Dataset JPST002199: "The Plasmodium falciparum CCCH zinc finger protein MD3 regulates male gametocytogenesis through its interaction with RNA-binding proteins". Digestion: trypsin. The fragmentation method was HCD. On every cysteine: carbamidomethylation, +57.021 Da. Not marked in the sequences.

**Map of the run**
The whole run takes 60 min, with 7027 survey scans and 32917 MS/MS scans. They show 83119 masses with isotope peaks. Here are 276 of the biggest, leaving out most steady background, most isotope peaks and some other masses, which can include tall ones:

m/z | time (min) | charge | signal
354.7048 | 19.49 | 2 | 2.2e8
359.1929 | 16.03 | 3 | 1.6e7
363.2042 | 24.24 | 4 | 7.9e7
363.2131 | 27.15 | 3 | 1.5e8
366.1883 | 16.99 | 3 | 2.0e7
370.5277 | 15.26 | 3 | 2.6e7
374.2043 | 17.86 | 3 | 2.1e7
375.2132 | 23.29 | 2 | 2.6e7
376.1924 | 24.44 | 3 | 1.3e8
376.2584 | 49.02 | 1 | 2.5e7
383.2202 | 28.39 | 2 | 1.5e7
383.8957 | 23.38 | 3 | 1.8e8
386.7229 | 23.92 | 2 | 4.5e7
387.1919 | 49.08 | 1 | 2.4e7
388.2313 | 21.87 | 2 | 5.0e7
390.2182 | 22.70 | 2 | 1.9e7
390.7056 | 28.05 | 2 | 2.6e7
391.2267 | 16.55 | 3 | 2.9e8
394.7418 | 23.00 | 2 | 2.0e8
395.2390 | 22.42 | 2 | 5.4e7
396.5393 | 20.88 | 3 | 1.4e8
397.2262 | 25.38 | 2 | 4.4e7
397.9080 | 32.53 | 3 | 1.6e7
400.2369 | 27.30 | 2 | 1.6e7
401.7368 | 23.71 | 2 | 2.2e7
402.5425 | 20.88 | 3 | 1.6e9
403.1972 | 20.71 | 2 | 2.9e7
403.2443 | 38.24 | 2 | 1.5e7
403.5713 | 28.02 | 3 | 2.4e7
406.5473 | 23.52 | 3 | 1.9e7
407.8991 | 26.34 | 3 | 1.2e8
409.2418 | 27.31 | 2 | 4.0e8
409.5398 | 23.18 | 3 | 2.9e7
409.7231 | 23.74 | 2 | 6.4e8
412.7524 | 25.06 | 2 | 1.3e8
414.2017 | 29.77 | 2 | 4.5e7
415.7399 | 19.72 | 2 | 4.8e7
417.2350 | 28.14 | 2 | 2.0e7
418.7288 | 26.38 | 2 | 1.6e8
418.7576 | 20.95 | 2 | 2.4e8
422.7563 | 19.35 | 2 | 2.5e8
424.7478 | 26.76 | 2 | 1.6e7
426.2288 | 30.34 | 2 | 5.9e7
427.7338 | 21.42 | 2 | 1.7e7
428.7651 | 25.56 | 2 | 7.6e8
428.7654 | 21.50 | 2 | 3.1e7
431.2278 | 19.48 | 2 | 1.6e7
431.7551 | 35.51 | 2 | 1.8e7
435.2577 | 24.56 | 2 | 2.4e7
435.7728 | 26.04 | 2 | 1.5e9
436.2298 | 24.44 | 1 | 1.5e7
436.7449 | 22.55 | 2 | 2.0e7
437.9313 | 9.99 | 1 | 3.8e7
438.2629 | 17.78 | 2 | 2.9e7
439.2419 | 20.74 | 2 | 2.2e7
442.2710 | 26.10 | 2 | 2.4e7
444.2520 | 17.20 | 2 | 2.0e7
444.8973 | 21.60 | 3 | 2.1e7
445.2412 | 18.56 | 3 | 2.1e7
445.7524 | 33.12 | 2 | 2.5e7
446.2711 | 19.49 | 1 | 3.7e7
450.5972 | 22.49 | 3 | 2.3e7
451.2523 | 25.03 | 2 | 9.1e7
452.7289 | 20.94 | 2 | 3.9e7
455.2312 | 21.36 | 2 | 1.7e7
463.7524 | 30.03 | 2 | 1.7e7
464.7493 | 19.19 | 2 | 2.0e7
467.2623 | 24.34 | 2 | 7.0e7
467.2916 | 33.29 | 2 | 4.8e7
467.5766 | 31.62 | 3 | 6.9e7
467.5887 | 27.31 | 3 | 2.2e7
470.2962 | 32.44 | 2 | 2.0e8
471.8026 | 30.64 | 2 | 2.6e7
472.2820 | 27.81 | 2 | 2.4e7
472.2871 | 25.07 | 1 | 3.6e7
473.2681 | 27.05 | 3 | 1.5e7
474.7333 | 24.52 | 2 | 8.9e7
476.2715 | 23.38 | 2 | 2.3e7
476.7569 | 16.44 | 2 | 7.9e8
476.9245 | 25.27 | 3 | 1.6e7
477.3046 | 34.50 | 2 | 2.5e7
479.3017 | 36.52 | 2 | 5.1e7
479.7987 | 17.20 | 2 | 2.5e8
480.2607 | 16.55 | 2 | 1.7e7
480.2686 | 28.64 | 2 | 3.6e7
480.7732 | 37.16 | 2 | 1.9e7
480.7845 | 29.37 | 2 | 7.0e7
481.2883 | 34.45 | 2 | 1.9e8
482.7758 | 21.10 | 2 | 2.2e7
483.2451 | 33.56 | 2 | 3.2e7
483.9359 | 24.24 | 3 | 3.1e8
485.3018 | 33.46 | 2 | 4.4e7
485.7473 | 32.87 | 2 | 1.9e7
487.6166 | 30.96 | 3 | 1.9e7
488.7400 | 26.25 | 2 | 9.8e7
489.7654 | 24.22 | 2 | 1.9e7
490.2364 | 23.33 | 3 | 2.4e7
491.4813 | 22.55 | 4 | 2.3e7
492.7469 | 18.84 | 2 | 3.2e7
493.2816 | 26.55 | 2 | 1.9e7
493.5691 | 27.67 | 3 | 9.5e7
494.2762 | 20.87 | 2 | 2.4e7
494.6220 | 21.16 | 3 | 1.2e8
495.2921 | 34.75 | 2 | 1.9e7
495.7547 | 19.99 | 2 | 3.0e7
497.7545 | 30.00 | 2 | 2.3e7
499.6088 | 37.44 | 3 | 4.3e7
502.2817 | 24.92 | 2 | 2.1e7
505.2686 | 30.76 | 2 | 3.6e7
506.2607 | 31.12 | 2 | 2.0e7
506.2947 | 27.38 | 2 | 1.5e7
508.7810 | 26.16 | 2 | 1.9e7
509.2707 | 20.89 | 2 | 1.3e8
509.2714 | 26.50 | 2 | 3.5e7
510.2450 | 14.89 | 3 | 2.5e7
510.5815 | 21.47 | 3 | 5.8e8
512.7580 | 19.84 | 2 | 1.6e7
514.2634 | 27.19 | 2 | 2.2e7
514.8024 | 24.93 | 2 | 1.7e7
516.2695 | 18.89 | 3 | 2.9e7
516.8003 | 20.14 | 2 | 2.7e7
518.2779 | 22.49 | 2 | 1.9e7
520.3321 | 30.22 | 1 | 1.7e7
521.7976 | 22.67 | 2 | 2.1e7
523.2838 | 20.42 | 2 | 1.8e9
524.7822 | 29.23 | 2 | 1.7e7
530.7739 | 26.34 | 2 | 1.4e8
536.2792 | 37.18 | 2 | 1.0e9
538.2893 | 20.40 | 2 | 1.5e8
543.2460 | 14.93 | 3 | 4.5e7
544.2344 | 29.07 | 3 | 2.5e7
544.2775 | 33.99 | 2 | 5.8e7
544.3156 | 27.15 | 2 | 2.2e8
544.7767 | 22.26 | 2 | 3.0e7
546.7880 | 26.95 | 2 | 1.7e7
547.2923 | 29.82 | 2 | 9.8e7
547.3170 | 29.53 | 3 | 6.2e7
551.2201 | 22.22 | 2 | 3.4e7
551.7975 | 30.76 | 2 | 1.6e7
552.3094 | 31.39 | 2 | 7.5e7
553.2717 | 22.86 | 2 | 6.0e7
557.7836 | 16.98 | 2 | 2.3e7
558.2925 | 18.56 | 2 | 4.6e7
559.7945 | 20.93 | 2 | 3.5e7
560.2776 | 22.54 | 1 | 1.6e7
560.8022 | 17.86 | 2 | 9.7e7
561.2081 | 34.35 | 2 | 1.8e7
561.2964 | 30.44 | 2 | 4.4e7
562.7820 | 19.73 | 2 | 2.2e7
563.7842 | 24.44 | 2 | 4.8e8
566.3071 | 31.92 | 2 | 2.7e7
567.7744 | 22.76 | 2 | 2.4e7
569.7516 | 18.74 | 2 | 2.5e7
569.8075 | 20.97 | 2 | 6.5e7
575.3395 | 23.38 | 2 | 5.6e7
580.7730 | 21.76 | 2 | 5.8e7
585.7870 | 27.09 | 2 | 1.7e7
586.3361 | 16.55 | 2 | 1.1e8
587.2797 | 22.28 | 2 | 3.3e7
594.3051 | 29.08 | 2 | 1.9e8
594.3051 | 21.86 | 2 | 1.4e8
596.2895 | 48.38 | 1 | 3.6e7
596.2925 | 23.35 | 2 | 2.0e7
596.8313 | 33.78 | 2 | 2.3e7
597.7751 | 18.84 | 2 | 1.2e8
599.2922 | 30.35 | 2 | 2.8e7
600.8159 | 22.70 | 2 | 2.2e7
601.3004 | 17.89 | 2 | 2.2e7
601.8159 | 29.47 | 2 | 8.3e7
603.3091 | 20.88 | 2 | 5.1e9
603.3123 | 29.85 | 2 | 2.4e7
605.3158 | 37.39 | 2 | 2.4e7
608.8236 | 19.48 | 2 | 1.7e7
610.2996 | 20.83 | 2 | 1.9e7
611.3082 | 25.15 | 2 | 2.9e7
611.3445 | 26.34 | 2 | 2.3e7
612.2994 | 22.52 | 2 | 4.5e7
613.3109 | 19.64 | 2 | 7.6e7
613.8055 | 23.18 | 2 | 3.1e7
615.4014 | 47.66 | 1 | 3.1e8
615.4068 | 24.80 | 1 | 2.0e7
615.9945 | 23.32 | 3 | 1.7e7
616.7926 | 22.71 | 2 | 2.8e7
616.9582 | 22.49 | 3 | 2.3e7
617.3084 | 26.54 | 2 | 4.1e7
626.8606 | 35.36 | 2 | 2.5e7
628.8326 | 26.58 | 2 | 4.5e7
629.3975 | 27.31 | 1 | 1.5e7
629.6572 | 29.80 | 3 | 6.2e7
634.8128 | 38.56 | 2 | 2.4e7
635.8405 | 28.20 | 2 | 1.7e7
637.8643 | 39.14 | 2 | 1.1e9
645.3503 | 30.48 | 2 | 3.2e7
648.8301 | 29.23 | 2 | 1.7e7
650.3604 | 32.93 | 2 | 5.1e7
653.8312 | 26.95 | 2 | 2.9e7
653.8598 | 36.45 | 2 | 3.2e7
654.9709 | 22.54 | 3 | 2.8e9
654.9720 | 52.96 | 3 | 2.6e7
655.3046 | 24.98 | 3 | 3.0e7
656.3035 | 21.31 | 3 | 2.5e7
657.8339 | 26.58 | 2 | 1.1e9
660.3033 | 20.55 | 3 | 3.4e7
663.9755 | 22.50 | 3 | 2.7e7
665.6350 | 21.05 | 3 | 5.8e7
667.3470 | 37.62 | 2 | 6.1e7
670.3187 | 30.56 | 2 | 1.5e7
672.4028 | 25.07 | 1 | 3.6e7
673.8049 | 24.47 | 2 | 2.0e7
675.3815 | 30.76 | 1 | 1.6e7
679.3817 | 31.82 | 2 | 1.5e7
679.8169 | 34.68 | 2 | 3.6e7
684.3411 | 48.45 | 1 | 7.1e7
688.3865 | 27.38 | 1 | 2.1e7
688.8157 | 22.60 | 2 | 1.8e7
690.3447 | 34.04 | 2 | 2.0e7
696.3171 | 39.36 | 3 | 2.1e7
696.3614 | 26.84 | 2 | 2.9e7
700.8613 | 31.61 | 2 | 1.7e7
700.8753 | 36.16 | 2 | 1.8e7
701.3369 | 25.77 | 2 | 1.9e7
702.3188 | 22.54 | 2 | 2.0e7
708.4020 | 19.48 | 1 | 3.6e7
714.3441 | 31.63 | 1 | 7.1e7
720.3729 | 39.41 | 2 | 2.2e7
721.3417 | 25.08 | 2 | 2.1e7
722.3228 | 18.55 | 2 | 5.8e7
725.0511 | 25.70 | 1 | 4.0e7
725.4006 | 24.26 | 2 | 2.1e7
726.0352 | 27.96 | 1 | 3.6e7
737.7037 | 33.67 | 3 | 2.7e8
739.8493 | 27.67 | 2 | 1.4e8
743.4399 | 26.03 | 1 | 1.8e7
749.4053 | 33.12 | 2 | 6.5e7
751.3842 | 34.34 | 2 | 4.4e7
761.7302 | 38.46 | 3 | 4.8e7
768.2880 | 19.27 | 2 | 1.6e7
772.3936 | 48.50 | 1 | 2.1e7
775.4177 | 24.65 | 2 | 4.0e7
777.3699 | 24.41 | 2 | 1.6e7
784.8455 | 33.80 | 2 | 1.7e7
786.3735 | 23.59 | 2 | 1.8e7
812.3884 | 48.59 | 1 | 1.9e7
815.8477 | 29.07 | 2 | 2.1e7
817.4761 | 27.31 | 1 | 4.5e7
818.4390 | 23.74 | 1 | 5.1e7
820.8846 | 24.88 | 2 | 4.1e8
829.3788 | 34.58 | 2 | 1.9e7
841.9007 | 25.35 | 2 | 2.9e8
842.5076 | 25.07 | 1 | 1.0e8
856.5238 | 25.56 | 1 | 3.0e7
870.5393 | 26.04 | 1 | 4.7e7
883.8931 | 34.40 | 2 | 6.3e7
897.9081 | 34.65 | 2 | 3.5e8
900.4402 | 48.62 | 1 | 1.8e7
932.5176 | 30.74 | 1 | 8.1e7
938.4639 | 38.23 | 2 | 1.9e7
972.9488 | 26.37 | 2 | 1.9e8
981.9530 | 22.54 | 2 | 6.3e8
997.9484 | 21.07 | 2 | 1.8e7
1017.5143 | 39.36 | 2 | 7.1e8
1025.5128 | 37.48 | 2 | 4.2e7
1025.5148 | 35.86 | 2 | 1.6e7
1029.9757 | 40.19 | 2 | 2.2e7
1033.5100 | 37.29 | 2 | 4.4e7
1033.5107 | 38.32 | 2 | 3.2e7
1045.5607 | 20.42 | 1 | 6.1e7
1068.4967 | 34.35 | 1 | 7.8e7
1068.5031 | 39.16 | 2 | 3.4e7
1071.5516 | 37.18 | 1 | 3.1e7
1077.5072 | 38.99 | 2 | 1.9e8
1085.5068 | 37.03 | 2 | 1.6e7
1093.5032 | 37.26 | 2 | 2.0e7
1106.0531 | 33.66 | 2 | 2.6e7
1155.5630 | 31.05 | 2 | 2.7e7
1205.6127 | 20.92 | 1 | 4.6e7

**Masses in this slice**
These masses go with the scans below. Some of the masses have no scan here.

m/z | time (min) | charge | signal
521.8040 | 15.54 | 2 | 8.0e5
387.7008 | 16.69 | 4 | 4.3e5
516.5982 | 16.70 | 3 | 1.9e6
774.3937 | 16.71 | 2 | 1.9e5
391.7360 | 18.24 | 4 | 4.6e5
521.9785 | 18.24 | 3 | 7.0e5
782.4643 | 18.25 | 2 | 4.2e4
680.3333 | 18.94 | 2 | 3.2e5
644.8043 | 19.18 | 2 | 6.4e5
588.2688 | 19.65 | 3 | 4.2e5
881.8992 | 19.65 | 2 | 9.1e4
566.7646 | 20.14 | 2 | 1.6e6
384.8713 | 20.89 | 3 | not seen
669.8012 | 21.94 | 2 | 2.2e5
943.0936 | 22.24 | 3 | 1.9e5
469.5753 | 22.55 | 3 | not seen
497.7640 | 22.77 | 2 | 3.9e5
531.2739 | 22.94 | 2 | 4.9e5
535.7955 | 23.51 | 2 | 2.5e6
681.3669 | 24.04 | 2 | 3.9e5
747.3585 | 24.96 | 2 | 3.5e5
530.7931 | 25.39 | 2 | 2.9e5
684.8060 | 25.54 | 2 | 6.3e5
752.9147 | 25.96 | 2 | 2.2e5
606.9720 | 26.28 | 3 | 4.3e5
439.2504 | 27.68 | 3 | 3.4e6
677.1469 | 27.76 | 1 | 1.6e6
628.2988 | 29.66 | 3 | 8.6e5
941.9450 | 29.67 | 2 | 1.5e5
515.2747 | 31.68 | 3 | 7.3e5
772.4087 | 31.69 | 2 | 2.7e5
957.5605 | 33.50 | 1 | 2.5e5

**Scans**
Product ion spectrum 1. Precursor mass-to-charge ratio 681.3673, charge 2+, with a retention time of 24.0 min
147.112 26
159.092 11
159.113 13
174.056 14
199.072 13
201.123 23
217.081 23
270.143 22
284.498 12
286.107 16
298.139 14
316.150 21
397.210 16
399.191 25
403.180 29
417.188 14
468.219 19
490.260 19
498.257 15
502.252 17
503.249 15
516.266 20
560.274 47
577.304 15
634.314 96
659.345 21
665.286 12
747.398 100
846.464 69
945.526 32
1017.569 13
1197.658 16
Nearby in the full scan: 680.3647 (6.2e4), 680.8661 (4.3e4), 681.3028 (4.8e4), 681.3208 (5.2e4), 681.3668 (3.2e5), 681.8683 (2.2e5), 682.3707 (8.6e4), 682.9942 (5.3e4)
Labelled peaks: 147.112 y1 | 490.260 y5 | 634.314 y7 | 747.398 y8 | 846.464 y9 | 945.526 y10 | 201.123 b2 | 516.266 b5 | 270.143 b3-H2O | 399.191 b4-H2O | 498.257 b5-H2O | 199.072 int SE-H2O | 217.081 int SE | 298.139 int SEV-H2O | 316.150 int SEV | 403.180 int SSEV
Candidate: LSSEVVIGSGNTAK
Confidence in the match: very high, 99%

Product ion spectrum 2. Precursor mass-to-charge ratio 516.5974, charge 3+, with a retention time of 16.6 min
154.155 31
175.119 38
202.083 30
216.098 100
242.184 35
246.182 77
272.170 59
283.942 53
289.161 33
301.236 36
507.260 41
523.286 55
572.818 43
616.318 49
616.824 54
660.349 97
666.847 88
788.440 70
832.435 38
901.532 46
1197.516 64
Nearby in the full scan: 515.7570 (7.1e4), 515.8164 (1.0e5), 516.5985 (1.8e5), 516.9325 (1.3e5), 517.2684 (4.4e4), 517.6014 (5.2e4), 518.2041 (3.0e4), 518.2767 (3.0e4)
Labelled peaks: 246.182 y2 | 523.286 y4 | 660.349 y5 | 788.440 y6 | 901.532 y7 | 572.818 y9++ | 616.318 y10++ | 666.847 y11++ | 216.098 b2 | 202.083 int SN | 242.184 int LK | 616.824 y10++ iso1
Candidate: TNTSNELKHYNVK
Confidence in the match: very high, 99%

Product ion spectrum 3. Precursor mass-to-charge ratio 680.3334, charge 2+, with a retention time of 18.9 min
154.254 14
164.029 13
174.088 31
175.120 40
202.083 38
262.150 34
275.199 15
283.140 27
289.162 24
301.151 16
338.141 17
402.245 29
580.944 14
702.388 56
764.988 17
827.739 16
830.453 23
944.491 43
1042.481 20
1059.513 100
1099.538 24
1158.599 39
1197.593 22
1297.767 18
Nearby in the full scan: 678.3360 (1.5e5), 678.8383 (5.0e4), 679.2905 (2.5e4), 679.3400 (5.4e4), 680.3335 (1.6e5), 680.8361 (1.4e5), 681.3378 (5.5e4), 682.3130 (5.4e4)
Labelled peaks: 175.120 y1 | 289.162 y2 | 402.245 y3 | 702.388 y6 | 830.453 y7 | 944.491 y8 | 1059.513 y9 | 1158.599 y10 | 202.083 b2 | 301.151 b3 | 1042.481 y9-NH3 | 283.140 b3-H2O | 174.088 a2
Candidate: NSVDNQSNVLNR
Confidence in the match: very high, 99%

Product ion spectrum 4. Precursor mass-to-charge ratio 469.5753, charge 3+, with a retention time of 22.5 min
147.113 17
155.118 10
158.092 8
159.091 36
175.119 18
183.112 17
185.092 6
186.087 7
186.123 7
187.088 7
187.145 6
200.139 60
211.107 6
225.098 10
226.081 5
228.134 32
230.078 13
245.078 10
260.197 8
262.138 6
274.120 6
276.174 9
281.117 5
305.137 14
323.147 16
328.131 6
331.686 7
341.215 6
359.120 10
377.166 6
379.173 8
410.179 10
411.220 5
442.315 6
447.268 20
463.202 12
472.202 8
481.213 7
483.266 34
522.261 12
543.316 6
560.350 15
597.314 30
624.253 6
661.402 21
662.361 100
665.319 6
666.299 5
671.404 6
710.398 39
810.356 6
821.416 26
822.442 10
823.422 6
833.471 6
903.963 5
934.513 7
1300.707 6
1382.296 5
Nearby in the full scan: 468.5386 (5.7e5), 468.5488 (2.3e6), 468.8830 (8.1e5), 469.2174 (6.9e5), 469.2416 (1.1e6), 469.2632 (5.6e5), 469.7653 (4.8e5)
Labelled peaks: 175.119 y1 | 447.268 y4 | 560.350 y5 | 661.402 y6 | 821.416 y7 | 411.220 y7++ | 934.513 y8 | 228.134 b2 | 472.202 b4 | 158.092 y1-NH3 | 543.316 y5-NH3 | 211.107 b2-NH3 | 200.139 a2 | 359.120 int NDE
Candidate: INDELCTISGKR via the M+1 peak
Confidence in the match: very high, 99%

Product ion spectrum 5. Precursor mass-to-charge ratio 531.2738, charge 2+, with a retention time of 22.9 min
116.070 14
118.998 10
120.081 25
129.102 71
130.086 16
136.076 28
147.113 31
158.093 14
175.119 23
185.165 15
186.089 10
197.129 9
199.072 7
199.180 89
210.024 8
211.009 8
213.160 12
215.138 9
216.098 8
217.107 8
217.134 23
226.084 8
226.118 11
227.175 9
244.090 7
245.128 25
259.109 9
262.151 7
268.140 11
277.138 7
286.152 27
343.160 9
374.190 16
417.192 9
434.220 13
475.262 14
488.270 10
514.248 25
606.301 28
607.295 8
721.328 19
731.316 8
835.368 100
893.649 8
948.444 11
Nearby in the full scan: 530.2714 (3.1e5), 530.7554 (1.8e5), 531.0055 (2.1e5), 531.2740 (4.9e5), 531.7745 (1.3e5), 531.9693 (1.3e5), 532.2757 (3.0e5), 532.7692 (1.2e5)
Labelled peaks: 175.119 y1 | 262.151 y2 | 475.262 y4 | 606.301 y5 | 721.328 y6 | 835.368 y7 | 948.444 y8 | 227.175 b2 | 158.093 y1-NH3 | 245.128 y2-NH3 | 199.180 a2 | 343.160 int IND
Candidate: LINDMNVSR
Confidence in the match: very high, 99%

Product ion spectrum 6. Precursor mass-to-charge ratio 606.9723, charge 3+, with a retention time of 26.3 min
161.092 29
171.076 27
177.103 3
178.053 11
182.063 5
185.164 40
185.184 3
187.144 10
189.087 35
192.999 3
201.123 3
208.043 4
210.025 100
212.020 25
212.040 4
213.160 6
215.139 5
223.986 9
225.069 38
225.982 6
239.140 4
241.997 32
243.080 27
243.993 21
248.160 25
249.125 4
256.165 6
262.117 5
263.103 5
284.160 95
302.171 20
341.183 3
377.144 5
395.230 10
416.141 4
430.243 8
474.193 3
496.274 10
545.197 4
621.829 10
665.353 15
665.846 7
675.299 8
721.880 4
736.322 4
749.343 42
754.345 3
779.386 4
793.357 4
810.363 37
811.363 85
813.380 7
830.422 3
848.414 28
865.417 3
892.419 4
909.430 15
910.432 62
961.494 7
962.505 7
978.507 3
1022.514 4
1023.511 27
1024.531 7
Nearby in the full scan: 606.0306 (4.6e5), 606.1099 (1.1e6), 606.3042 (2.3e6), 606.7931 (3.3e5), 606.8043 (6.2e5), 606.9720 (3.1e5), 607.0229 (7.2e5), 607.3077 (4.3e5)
Labelled peaks: 430.243 y3 | 621.829 y10++ | 665.353 y11++ | 721.880 y12++ | 779.386 y13++ | 262.117 b3 | 377.144 b4
Candidate: GGFDISPDKTNEKPWK
Confidence in the match: low, 40%

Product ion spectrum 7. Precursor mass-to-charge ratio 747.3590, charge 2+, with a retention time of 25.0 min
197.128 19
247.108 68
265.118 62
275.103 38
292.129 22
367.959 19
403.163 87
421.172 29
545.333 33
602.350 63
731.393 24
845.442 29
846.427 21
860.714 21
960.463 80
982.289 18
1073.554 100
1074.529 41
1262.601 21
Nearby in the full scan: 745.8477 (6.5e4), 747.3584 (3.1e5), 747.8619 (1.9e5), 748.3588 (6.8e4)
Labelled peaks: 545.333 y5 | 602.350 y6 | 731.393 y7 | 845.442 y8 | 960.463 y9 | 1073.554 y10 | 421.172 b3 | 275.103 b2-H2O | 403.163 b3-H2O | 265.118 a2 | 292.129 int YQ
Candidate: EYQLDNEGPSTLK
Confidence in the match: very high, 99%

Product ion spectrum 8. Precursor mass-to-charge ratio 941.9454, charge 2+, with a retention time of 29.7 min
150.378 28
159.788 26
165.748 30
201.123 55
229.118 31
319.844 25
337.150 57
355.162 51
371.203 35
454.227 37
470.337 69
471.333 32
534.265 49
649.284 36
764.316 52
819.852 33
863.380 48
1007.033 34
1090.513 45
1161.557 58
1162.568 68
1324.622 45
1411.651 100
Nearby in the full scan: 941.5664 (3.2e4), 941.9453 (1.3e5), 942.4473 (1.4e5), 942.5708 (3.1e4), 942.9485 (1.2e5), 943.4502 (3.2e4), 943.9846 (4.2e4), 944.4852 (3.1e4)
Labelled peaks: 371.203 y3 | 534.265 y4 | 649.284 y5 | 764.316 y6 | 863.380 y7 | 1090.513 y9 | 1161.557 y10 | 1324.622 y11 | 1411.651 y12 | 229.118 b2 | 355.162 b4-H2O | 454.227 b5-H2O | 201.123 a2 | 1162.568 y10 iso1
Candidate: EVGSVSYANIVDDYHSK
Confidence in the match: very high, 99%

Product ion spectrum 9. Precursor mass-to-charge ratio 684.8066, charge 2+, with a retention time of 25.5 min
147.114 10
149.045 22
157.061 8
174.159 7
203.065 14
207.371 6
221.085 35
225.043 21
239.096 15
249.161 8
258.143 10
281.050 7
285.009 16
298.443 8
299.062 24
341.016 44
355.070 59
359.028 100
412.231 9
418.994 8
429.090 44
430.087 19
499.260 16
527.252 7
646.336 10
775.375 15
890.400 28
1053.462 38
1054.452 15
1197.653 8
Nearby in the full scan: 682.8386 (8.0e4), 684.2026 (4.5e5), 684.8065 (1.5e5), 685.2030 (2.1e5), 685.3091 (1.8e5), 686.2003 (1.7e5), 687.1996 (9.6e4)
Labelled peaks: 147.114 y1 | 412.231 y3 | 499.260 y4 | 646.336 y5 | 775.375 y6 | 890.400 y7 | 1053.462 y8 | 203.065 b2 | 258.143 y2-NH3
Candidate: SDIYDEFSHQK
Confidence in the match: very high, 99%

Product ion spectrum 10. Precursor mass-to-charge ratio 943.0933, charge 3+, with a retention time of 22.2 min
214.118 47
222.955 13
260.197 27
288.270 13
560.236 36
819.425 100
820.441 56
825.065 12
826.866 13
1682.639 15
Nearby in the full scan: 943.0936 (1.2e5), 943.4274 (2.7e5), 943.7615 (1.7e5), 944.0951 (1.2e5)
Labelled peaks: 260.197 y2 | 819.425 y7 | 214.118 b2 | 560.236 int PPSYD
Candidate: NVINNQSTHYGNQNDHGDPPSYDLK
Confidence in the match: low, 60%

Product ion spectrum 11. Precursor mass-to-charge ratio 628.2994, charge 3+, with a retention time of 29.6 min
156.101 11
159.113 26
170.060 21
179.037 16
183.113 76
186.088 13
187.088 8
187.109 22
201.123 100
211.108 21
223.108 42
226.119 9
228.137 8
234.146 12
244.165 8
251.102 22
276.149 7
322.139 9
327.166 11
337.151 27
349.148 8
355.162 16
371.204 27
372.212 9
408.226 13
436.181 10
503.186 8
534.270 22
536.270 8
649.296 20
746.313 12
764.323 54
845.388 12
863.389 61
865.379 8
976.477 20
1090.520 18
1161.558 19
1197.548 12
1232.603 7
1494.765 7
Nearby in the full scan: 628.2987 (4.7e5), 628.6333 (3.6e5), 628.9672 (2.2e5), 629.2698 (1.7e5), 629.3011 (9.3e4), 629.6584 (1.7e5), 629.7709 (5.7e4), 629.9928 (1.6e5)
The same neutral mass as scan 8, in a different charge state and at about the same time. Shared peaks include that scan's y3, y4, y5, y6, y7, y9 and y10.
Labelled peaks: 234.146 y2 | 371.204 y3 | 534.270 y4 | 649.296 y5 | 764.323 y6 | 863.389 y7 | 976.477 y8 | 1090.520 y9 | 1161.558 y10 | 746.313 y6-H2O | 845.388 y7-H2O | 211.108 b2-H2O | 355.162 b4-H2O | 201.123 a2 | 159.113 int SV-CO | 186.088 int AN | 187.109 int SV | 223.108 int SY-CO | 228.137 int NI | 251.102 int SY | 322.139 int SYA | 436.181 int SYAN | 503.186 int DYHS
Candidate: EVGSVSYANIVDDYHSK
Confidence in the match: very high, 99%

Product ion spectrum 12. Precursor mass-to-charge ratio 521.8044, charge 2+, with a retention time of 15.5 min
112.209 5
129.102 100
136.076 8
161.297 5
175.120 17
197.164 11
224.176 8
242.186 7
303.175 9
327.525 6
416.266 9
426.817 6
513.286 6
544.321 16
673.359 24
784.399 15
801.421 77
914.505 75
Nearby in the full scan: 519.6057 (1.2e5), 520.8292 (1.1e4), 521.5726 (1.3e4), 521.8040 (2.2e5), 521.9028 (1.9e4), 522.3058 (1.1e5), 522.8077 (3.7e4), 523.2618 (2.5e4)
Labelled peaks: 175.120 y1 | 303.175 y2 | 416.266 y3 | 544.321 y4 | 673.359 y5 | 801.421 y6 | 914.505 y7 | 242.186 b2 | 784.399 y6-NH3 | 224.176 b2-H2O | 513.286 prec-NH3++
Candidate: KLQEQLQR
Confidence in the match: very high, 99%

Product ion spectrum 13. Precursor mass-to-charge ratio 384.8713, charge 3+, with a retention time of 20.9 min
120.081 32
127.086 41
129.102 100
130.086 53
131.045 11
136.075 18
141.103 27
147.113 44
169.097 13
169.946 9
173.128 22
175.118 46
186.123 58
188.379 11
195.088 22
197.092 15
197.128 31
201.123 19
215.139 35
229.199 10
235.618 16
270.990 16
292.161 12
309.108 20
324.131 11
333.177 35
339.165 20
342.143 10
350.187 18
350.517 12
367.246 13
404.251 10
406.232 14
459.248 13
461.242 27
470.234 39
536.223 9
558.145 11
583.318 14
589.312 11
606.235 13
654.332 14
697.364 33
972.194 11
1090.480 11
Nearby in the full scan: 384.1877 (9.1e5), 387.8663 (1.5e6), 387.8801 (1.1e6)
Labelled peaks: 147.113 y1 | 333.177 y3 | 470.234 y4 | 235.618 y4++ | 583.318 y5 | 292.161 y5++ | 697.364 y6 | 129.102 y1-H2O | 130.086 y1-NH3 | 461.242 y8-H2O++ | 197.092 b2-NH3 | 186.123 a2 | 324.131 int HGE
Candidate: NVELNIHGEK
Confidence in the match: very high, 99%

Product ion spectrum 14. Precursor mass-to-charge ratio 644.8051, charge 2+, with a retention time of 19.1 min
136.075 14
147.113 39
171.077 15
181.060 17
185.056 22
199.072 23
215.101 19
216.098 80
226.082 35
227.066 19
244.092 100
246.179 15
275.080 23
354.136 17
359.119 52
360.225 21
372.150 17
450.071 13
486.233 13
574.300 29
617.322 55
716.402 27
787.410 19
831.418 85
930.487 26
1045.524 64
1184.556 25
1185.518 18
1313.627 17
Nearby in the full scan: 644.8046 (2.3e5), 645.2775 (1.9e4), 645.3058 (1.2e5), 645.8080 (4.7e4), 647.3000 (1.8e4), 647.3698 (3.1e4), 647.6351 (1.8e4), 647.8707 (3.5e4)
Labelled peaks: 147.113 y1 | 246.179 y2 | 360.225 y3 | 617.322 y5 | 716.402 y6 | 831.418 y7 | 930.487 y8 | 1045.524 y9 | 244.092 b2 | 359.119 b3 | 226.082 b2-H2O | 227.066 b2-NH3 | 216.098 a2 | 215.101 int DV | 372.150 int EQN
Candidate: NEDVDVEQNVK
Confidence in the match: very high, 99%

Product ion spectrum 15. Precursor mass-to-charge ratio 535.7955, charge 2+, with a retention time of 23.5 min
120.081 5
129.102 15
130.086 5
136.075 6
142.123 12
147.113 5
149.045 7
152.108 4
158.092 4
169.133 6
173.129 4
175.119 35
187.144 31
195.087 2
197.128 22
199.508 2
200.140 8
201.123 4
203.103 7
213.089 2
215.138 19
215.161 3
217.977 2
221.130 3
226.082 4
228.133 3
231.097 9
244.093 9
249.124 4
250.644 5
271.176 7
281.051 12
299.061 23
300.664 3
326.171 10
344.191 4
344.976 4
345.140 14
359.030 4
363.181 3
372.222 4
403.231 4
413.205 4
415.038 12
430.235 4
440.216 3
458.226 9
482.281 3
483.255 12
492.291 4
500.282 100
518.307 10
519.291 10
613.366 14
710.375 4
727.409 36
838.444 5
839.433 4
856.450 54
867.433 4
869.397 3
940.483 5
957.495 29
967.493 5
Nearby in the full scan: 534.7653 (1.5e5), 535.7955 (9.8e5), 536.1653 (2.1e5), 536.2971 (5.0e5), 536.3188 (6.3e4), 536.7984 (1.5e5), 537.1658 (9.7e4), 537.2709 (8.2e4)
Labelled peaks: 175.119 y1 | 403.231 y3 | 500.282 y4 | 250.644 y4++ | 613.366 y5 | 727.409 y6 | 856.450 y7 | 957.495 y8 | 215.138 b2 | 458.226 b4 | 158.092 y1-NH3 | 483.255 y4-NH3 | 710.375 y6-NH3 | 838.444 y7-H2O | 839.433 y7-NH3 | 940.483 y8-NH3 | 197.128 b2-H2O | 326.171 b3-H2O | 440.216 b4-H2O | 187.144 a2 | 200.140 int NI-CO | 203.103 int TE-CO | 226.082 int EN-H2O | 228.133 int NI | 231.097 int TE | 244.093 int EN | 345.140 int TEN
Candidate: ITENIPVER
Confidence in the match: very high, 99%

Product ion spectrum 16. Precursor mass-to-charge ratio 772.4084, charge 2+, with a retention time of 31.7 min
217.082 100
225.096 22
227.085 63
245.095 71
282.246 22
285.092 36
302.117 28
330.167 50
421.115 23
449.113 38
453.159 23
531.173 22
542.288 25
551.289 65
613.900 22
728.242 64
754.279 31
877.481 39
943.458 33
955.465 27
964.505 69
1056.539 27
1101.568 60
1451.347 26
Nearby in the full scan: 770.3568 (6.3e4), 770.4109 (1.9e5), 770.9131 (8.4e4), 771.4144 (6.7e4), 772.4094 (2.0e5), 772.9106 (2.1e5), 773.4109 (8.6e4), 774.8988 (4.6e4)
Labelled peaks: 877.481 y7 | 964.505 y8 | 1101.568 y9 | 551.289 y9++ | 217.082 b2 | 330.167 b3 | 943.458 b8 | 1056.539 b9 | 542.288 y9-H2O++ | 225.096 int HS
Candidate: SELLHSEFINNIK
Confidence in the match: very high, 99%

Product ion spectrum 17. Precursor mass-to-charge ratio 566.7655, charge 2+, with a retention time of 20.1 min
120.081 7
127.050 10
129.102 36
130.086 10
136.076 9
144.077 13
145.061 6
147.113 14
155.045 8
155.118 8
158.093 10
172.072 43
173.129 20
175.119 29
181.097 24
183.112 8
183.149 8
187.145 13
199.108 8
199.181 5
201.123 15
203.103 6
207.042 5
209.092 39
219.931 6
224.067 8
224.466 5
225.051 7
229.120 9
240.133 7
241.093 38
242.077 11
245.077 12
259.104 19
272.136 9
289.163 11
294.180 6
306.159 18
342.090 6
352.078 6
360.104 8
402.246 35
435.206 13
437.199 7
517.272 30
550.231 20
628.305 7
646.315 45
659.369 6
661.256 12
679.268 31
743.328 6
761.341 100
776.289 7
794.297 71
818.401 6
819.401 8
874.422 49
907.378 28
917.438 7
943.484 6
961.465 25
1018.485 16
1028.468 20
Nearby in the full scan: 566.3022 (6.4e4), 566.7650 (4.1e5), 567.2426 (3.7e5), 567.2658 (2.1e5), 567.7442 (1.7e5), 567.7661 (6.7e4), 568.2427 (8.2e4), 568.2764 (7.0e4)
Labelled peaks: 175.119 y1 | 289.163 y2 | 402.246 y3 | 517.272 y4 | 646.315 y5 | 761.341 y6 | 874.422 y7 | 961.465 y8 | 1018.485 y9 | 172.072 b2 | 259.104 b3 | 158.093 y1-NH3 | 272.136 y2-NH3 | 628.305 y5-H2O | 743.328 y6-H2O | 155.045 b2-NH3 | 241.093 b3-H2O | 242.077 b3-NH3 | 144.077 a2 | 127.050 int GS-H2O | 145.061 int GS | 173.129 int SL-CO | 183.112 int SL-H2O | 201.123 int SL | 229.120 int LD | 245.077 int DE | 360.104 int DED
Candidate: NGSLDEDLNR
Confidence in the match: very high, 99%

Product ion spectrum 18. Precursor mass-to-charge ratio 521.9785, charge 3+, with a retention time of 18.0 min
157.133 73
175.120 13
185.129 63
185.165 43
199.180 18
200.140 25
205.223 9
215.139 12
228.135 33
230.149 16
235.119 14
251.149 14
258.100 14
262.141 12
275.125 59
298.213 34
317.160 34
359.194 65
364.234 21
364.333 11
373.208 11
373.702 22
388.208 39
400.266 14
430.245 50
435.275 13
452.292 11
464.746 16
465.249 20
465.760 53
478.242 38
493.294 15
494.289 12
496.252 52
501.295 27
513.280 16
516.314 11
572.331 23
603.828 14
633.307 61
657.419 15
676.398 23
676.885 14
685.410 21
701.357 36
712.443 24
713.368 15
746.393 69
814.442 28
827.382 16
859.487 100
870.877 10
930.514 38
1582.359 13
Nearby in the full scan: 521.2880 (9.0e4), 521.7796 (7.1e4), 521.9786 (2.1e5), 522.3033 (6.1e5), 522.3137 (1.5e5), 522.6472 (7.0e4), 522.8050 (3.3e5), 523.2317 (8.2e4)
Labelled peaks: 262.141 y2 | 359.194 y3 | 496.252 y4 | 633.307 y5 | 317.160 y5++ | 746.393 y6 | 373.702 y6++ | 859.487 y7 | 430.245 y7++ | 930.514 y8 | 465.760 y8++ | 478.242 y4-H2O | 501.295 b4-H2O | 251.149 b4-H2O++ | 685.410 b6-H2O | 157.133 int LA-CO | 185.129 int LA | 235.119 int HP | 275.125 int HH | 298.213 int LAI | 364.234 int IIH | 388.208 int IHH | 435.275 int AIIH
Candidate: AYRKLAIIHHPDK via the M+2 peak
Confidence in the match: high, 90%

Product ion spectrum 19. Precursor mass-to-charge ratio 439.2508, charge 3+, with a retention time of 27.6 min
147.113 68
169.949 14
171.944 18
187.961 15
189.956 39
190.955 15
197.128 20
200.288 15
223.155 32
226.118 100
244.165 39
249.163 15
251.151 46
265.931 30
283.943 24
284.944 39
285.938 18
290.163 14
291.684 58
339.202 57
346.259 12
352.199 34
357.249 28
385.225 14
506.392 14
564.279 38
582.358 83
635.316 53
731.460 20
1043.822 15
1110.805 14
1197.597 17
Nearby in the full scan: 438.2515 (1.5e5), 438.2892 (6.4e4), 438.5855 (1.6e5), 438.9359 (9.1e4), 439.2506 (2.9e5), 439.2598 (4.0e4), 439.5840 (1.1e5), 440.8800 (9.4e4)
Labelled peaks: 147.113 y1 | 244.165 y2 | 357.249 y3 | 582.358 y5 | 291.684 y5++ | 251.151 b2 | 352.199 b3 | 564.279 b5 | 635.316 b6 | 223.155 a2 | 197.128 int VP | 226.118 int PQ | 339.202 int PQL
Candidate: HITPDAVPQLPK
Confidence in the match: very high, 99%

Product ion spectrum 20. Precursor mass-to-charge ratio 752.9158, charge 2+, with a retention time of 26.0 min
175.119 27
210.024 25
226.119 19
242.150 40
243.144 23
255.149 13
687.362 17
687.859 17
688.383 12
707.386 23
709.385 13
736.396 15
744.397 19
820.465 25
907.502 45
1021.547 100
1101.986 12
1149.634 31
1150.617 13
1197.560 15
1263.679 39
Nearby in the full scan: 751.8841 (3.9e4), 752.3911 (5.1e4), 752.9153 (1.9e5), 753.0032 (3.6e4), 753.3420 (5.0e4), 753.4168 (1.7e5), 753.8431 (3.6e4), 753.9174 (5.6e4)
Labelled peaks: 175.119 y1 | 707.386 y6 | 820.465 y7 | 907.502 y8 | 1021.547 y9 | 1149.634 y10 | 1263.679 y11 | 242.150 b2 | 687.362 y12-H2O++ | 687.859 y12-NH3++ | 744.397 prec-NH3++ | 243.144 int NK
Candidate: LQNKNSLTNFAVR
Confidence in the match: very high, 99%

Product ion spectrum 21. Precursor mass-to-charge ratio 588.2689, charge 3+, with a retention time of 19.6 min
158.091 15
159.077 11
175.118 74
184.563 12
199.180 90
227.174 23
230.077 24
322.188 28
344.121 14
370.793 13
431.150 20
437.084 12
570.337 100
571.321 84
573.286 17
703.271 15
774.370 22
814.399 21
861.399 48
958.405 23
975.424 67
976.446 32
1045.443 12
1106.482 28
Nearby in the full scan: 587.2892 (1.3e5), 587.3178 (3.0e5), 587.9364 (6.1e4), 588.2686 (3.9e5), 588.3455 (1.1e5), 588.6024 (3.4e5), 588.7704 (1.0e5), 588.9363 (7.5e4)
Labelled peaks: 175.118 y1 | 322.188 y2 | 573.286 y4 | 774.370 y6 | 861.399 y7 | 975.424 y8 | 1106.482 y9 | 227.174 b2 | 158.091 y1-NH3 | 958.405 y8-NH3 | 703.271 y12-NH3++ | 199.180 a2 | 230.077 int ND | 344.121 int NDN | 431.150 int NDNS
Candidate: IINDNSMNSSNNHFR
Confidence in the match: very high, 99%

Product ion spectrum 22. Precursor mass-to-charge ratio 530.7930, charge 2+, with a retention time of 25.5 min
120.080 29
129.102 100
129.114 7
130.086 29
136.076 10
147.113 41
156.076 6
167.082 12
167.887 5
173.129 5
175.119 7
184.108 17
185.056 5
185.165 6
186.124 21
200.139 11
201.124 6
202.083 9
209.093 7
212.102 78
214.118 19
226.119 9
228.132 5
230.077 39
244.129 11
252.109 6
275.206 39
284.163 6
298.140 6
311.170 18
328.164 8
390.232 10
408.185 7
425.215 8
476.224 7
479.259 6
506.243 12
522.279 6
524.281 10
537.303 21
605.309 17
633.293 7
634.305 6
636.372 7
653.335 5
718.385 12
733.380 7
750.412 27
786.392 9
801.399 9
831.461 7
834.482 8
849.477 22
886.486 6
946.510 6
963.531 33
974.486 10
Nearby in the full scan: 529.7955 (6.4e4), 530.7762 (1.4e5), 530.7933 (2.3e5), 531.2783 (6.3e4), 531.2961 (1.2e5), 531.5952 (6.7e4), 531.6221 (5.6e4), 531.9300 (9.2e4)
Labelled peaks: 147.113 y1 | 275.206 y2 | 390.232 y3 | 537.303 y4 | 636.372 y5 | 750.412 y6 | 849.477 y7 | 963.531 y8 | 212.102 b2 | 311.170 b3 | 425.215 b4 | 524.281 b5 | 129.102 y1-H2O | 130.086 y1-NH3 | 733.380 y6-NH3 | 831.461 y7-H2O | 946.510 y8-NH3 | 408.185 b4-NH3 | 653.335 b6-H2O | 184.108 a2 | 522.279 prec-NH3++ | 186.124 int NV-CO | 214.118 int NV | 244.129 int DK | 120.080 imm F
Candidate: PNVNVFDKK
Confidence in the match: very high, 99%

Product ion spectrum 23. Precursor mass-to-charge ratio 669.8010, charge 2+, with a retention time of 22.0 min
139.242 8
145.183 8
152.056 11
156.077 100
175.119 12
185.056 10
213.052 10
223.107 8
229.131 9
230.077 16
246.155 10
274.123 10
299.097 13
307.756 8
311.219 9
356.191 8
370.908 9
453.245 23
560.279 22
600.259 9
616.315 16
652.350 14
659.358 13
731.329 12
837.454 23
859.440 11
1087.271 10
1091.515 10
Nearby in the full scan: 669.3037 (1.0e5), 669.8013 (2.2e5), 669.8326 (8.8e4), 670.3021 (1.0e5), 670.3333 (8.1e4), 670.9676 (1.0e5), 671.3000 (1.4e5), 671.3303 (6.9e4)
Labelled peaks: 156.077 y1 | 356.191 y3 | 453.245 y4 | 616.315 y5 | 731.329 y6 | 859.440 y7 | 230.077 b2 | 1091.515 y9-H2O | 213.052 b2-NH3 | 299.097 b3-H2O
Candidate: DNSYKDYPSLH
Confidence in the match: very high, 99%

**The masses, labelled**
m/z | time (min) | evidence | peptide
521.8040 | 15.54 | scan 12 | KLQEQLQR
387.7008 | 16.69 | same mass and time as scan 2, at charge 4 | TNTSNELKHYNVK
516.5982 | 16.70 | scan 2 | TNTSNELKHYNVK
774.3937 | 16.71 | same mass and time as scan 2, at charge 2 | TNTSNELKHYNVK
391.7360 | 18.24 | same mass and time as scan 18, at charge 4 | AYRKLAIIHHPDK via the M+2 peak
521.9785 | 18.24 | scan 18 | AYRKLAIIHHPDK via the M+2 peak
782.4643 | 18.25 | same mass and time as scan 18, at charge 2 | AYRKLAIIHHPDK via the M+2 peak
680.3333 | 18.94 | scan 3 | NSVDNQSNVLNR
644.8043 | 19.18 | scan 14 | NEDVDVEQNVK
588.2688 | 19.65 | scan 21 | IINDNSMNSSNNHFR
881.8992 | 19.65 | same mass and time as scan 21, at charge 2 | IINDNSMNSSNNHFR
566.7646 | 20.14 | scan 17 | NGSLDEDLNR
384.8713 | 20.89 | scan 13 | NVELNIHGEK
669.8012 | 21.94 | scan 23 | DNSYKDYPSLH
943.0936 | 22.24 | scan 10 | NVINNQSTHYGNQNDHGDPPSYDLK (uncertain)
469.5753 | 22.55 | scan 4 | INDELCTISGKR via the M+1 peak
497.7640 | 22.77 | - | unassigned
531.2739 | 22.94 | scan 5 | LINDMNVSR
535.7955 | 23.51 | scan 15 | ITENIPVER
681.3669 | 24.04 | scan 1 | LSSEVVIGSGNTAK
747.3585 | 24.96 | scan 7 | EYQLDNEGPSTLK
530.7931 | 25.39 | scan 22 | PNVNVFDKK
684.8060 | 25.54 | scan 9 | SDIYDEFSHQK
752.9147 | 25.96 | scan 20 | LQNKNSLTNFAVR
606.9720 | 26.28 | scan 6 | GGFDISPDKTNEKPWK (only a guess)
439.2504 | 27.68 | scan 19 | HITPDAVPQLPK
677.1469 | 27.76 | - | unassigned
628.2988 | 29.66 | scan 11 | EVGSVSYANIVDDYHSK
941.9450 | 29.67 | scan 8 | EVGSVSYANIVDDYHSK
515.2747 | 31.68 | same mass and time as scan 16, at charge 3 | SELLHSEFINNIK
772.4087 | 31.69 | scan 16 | SELLHSEFINNIK
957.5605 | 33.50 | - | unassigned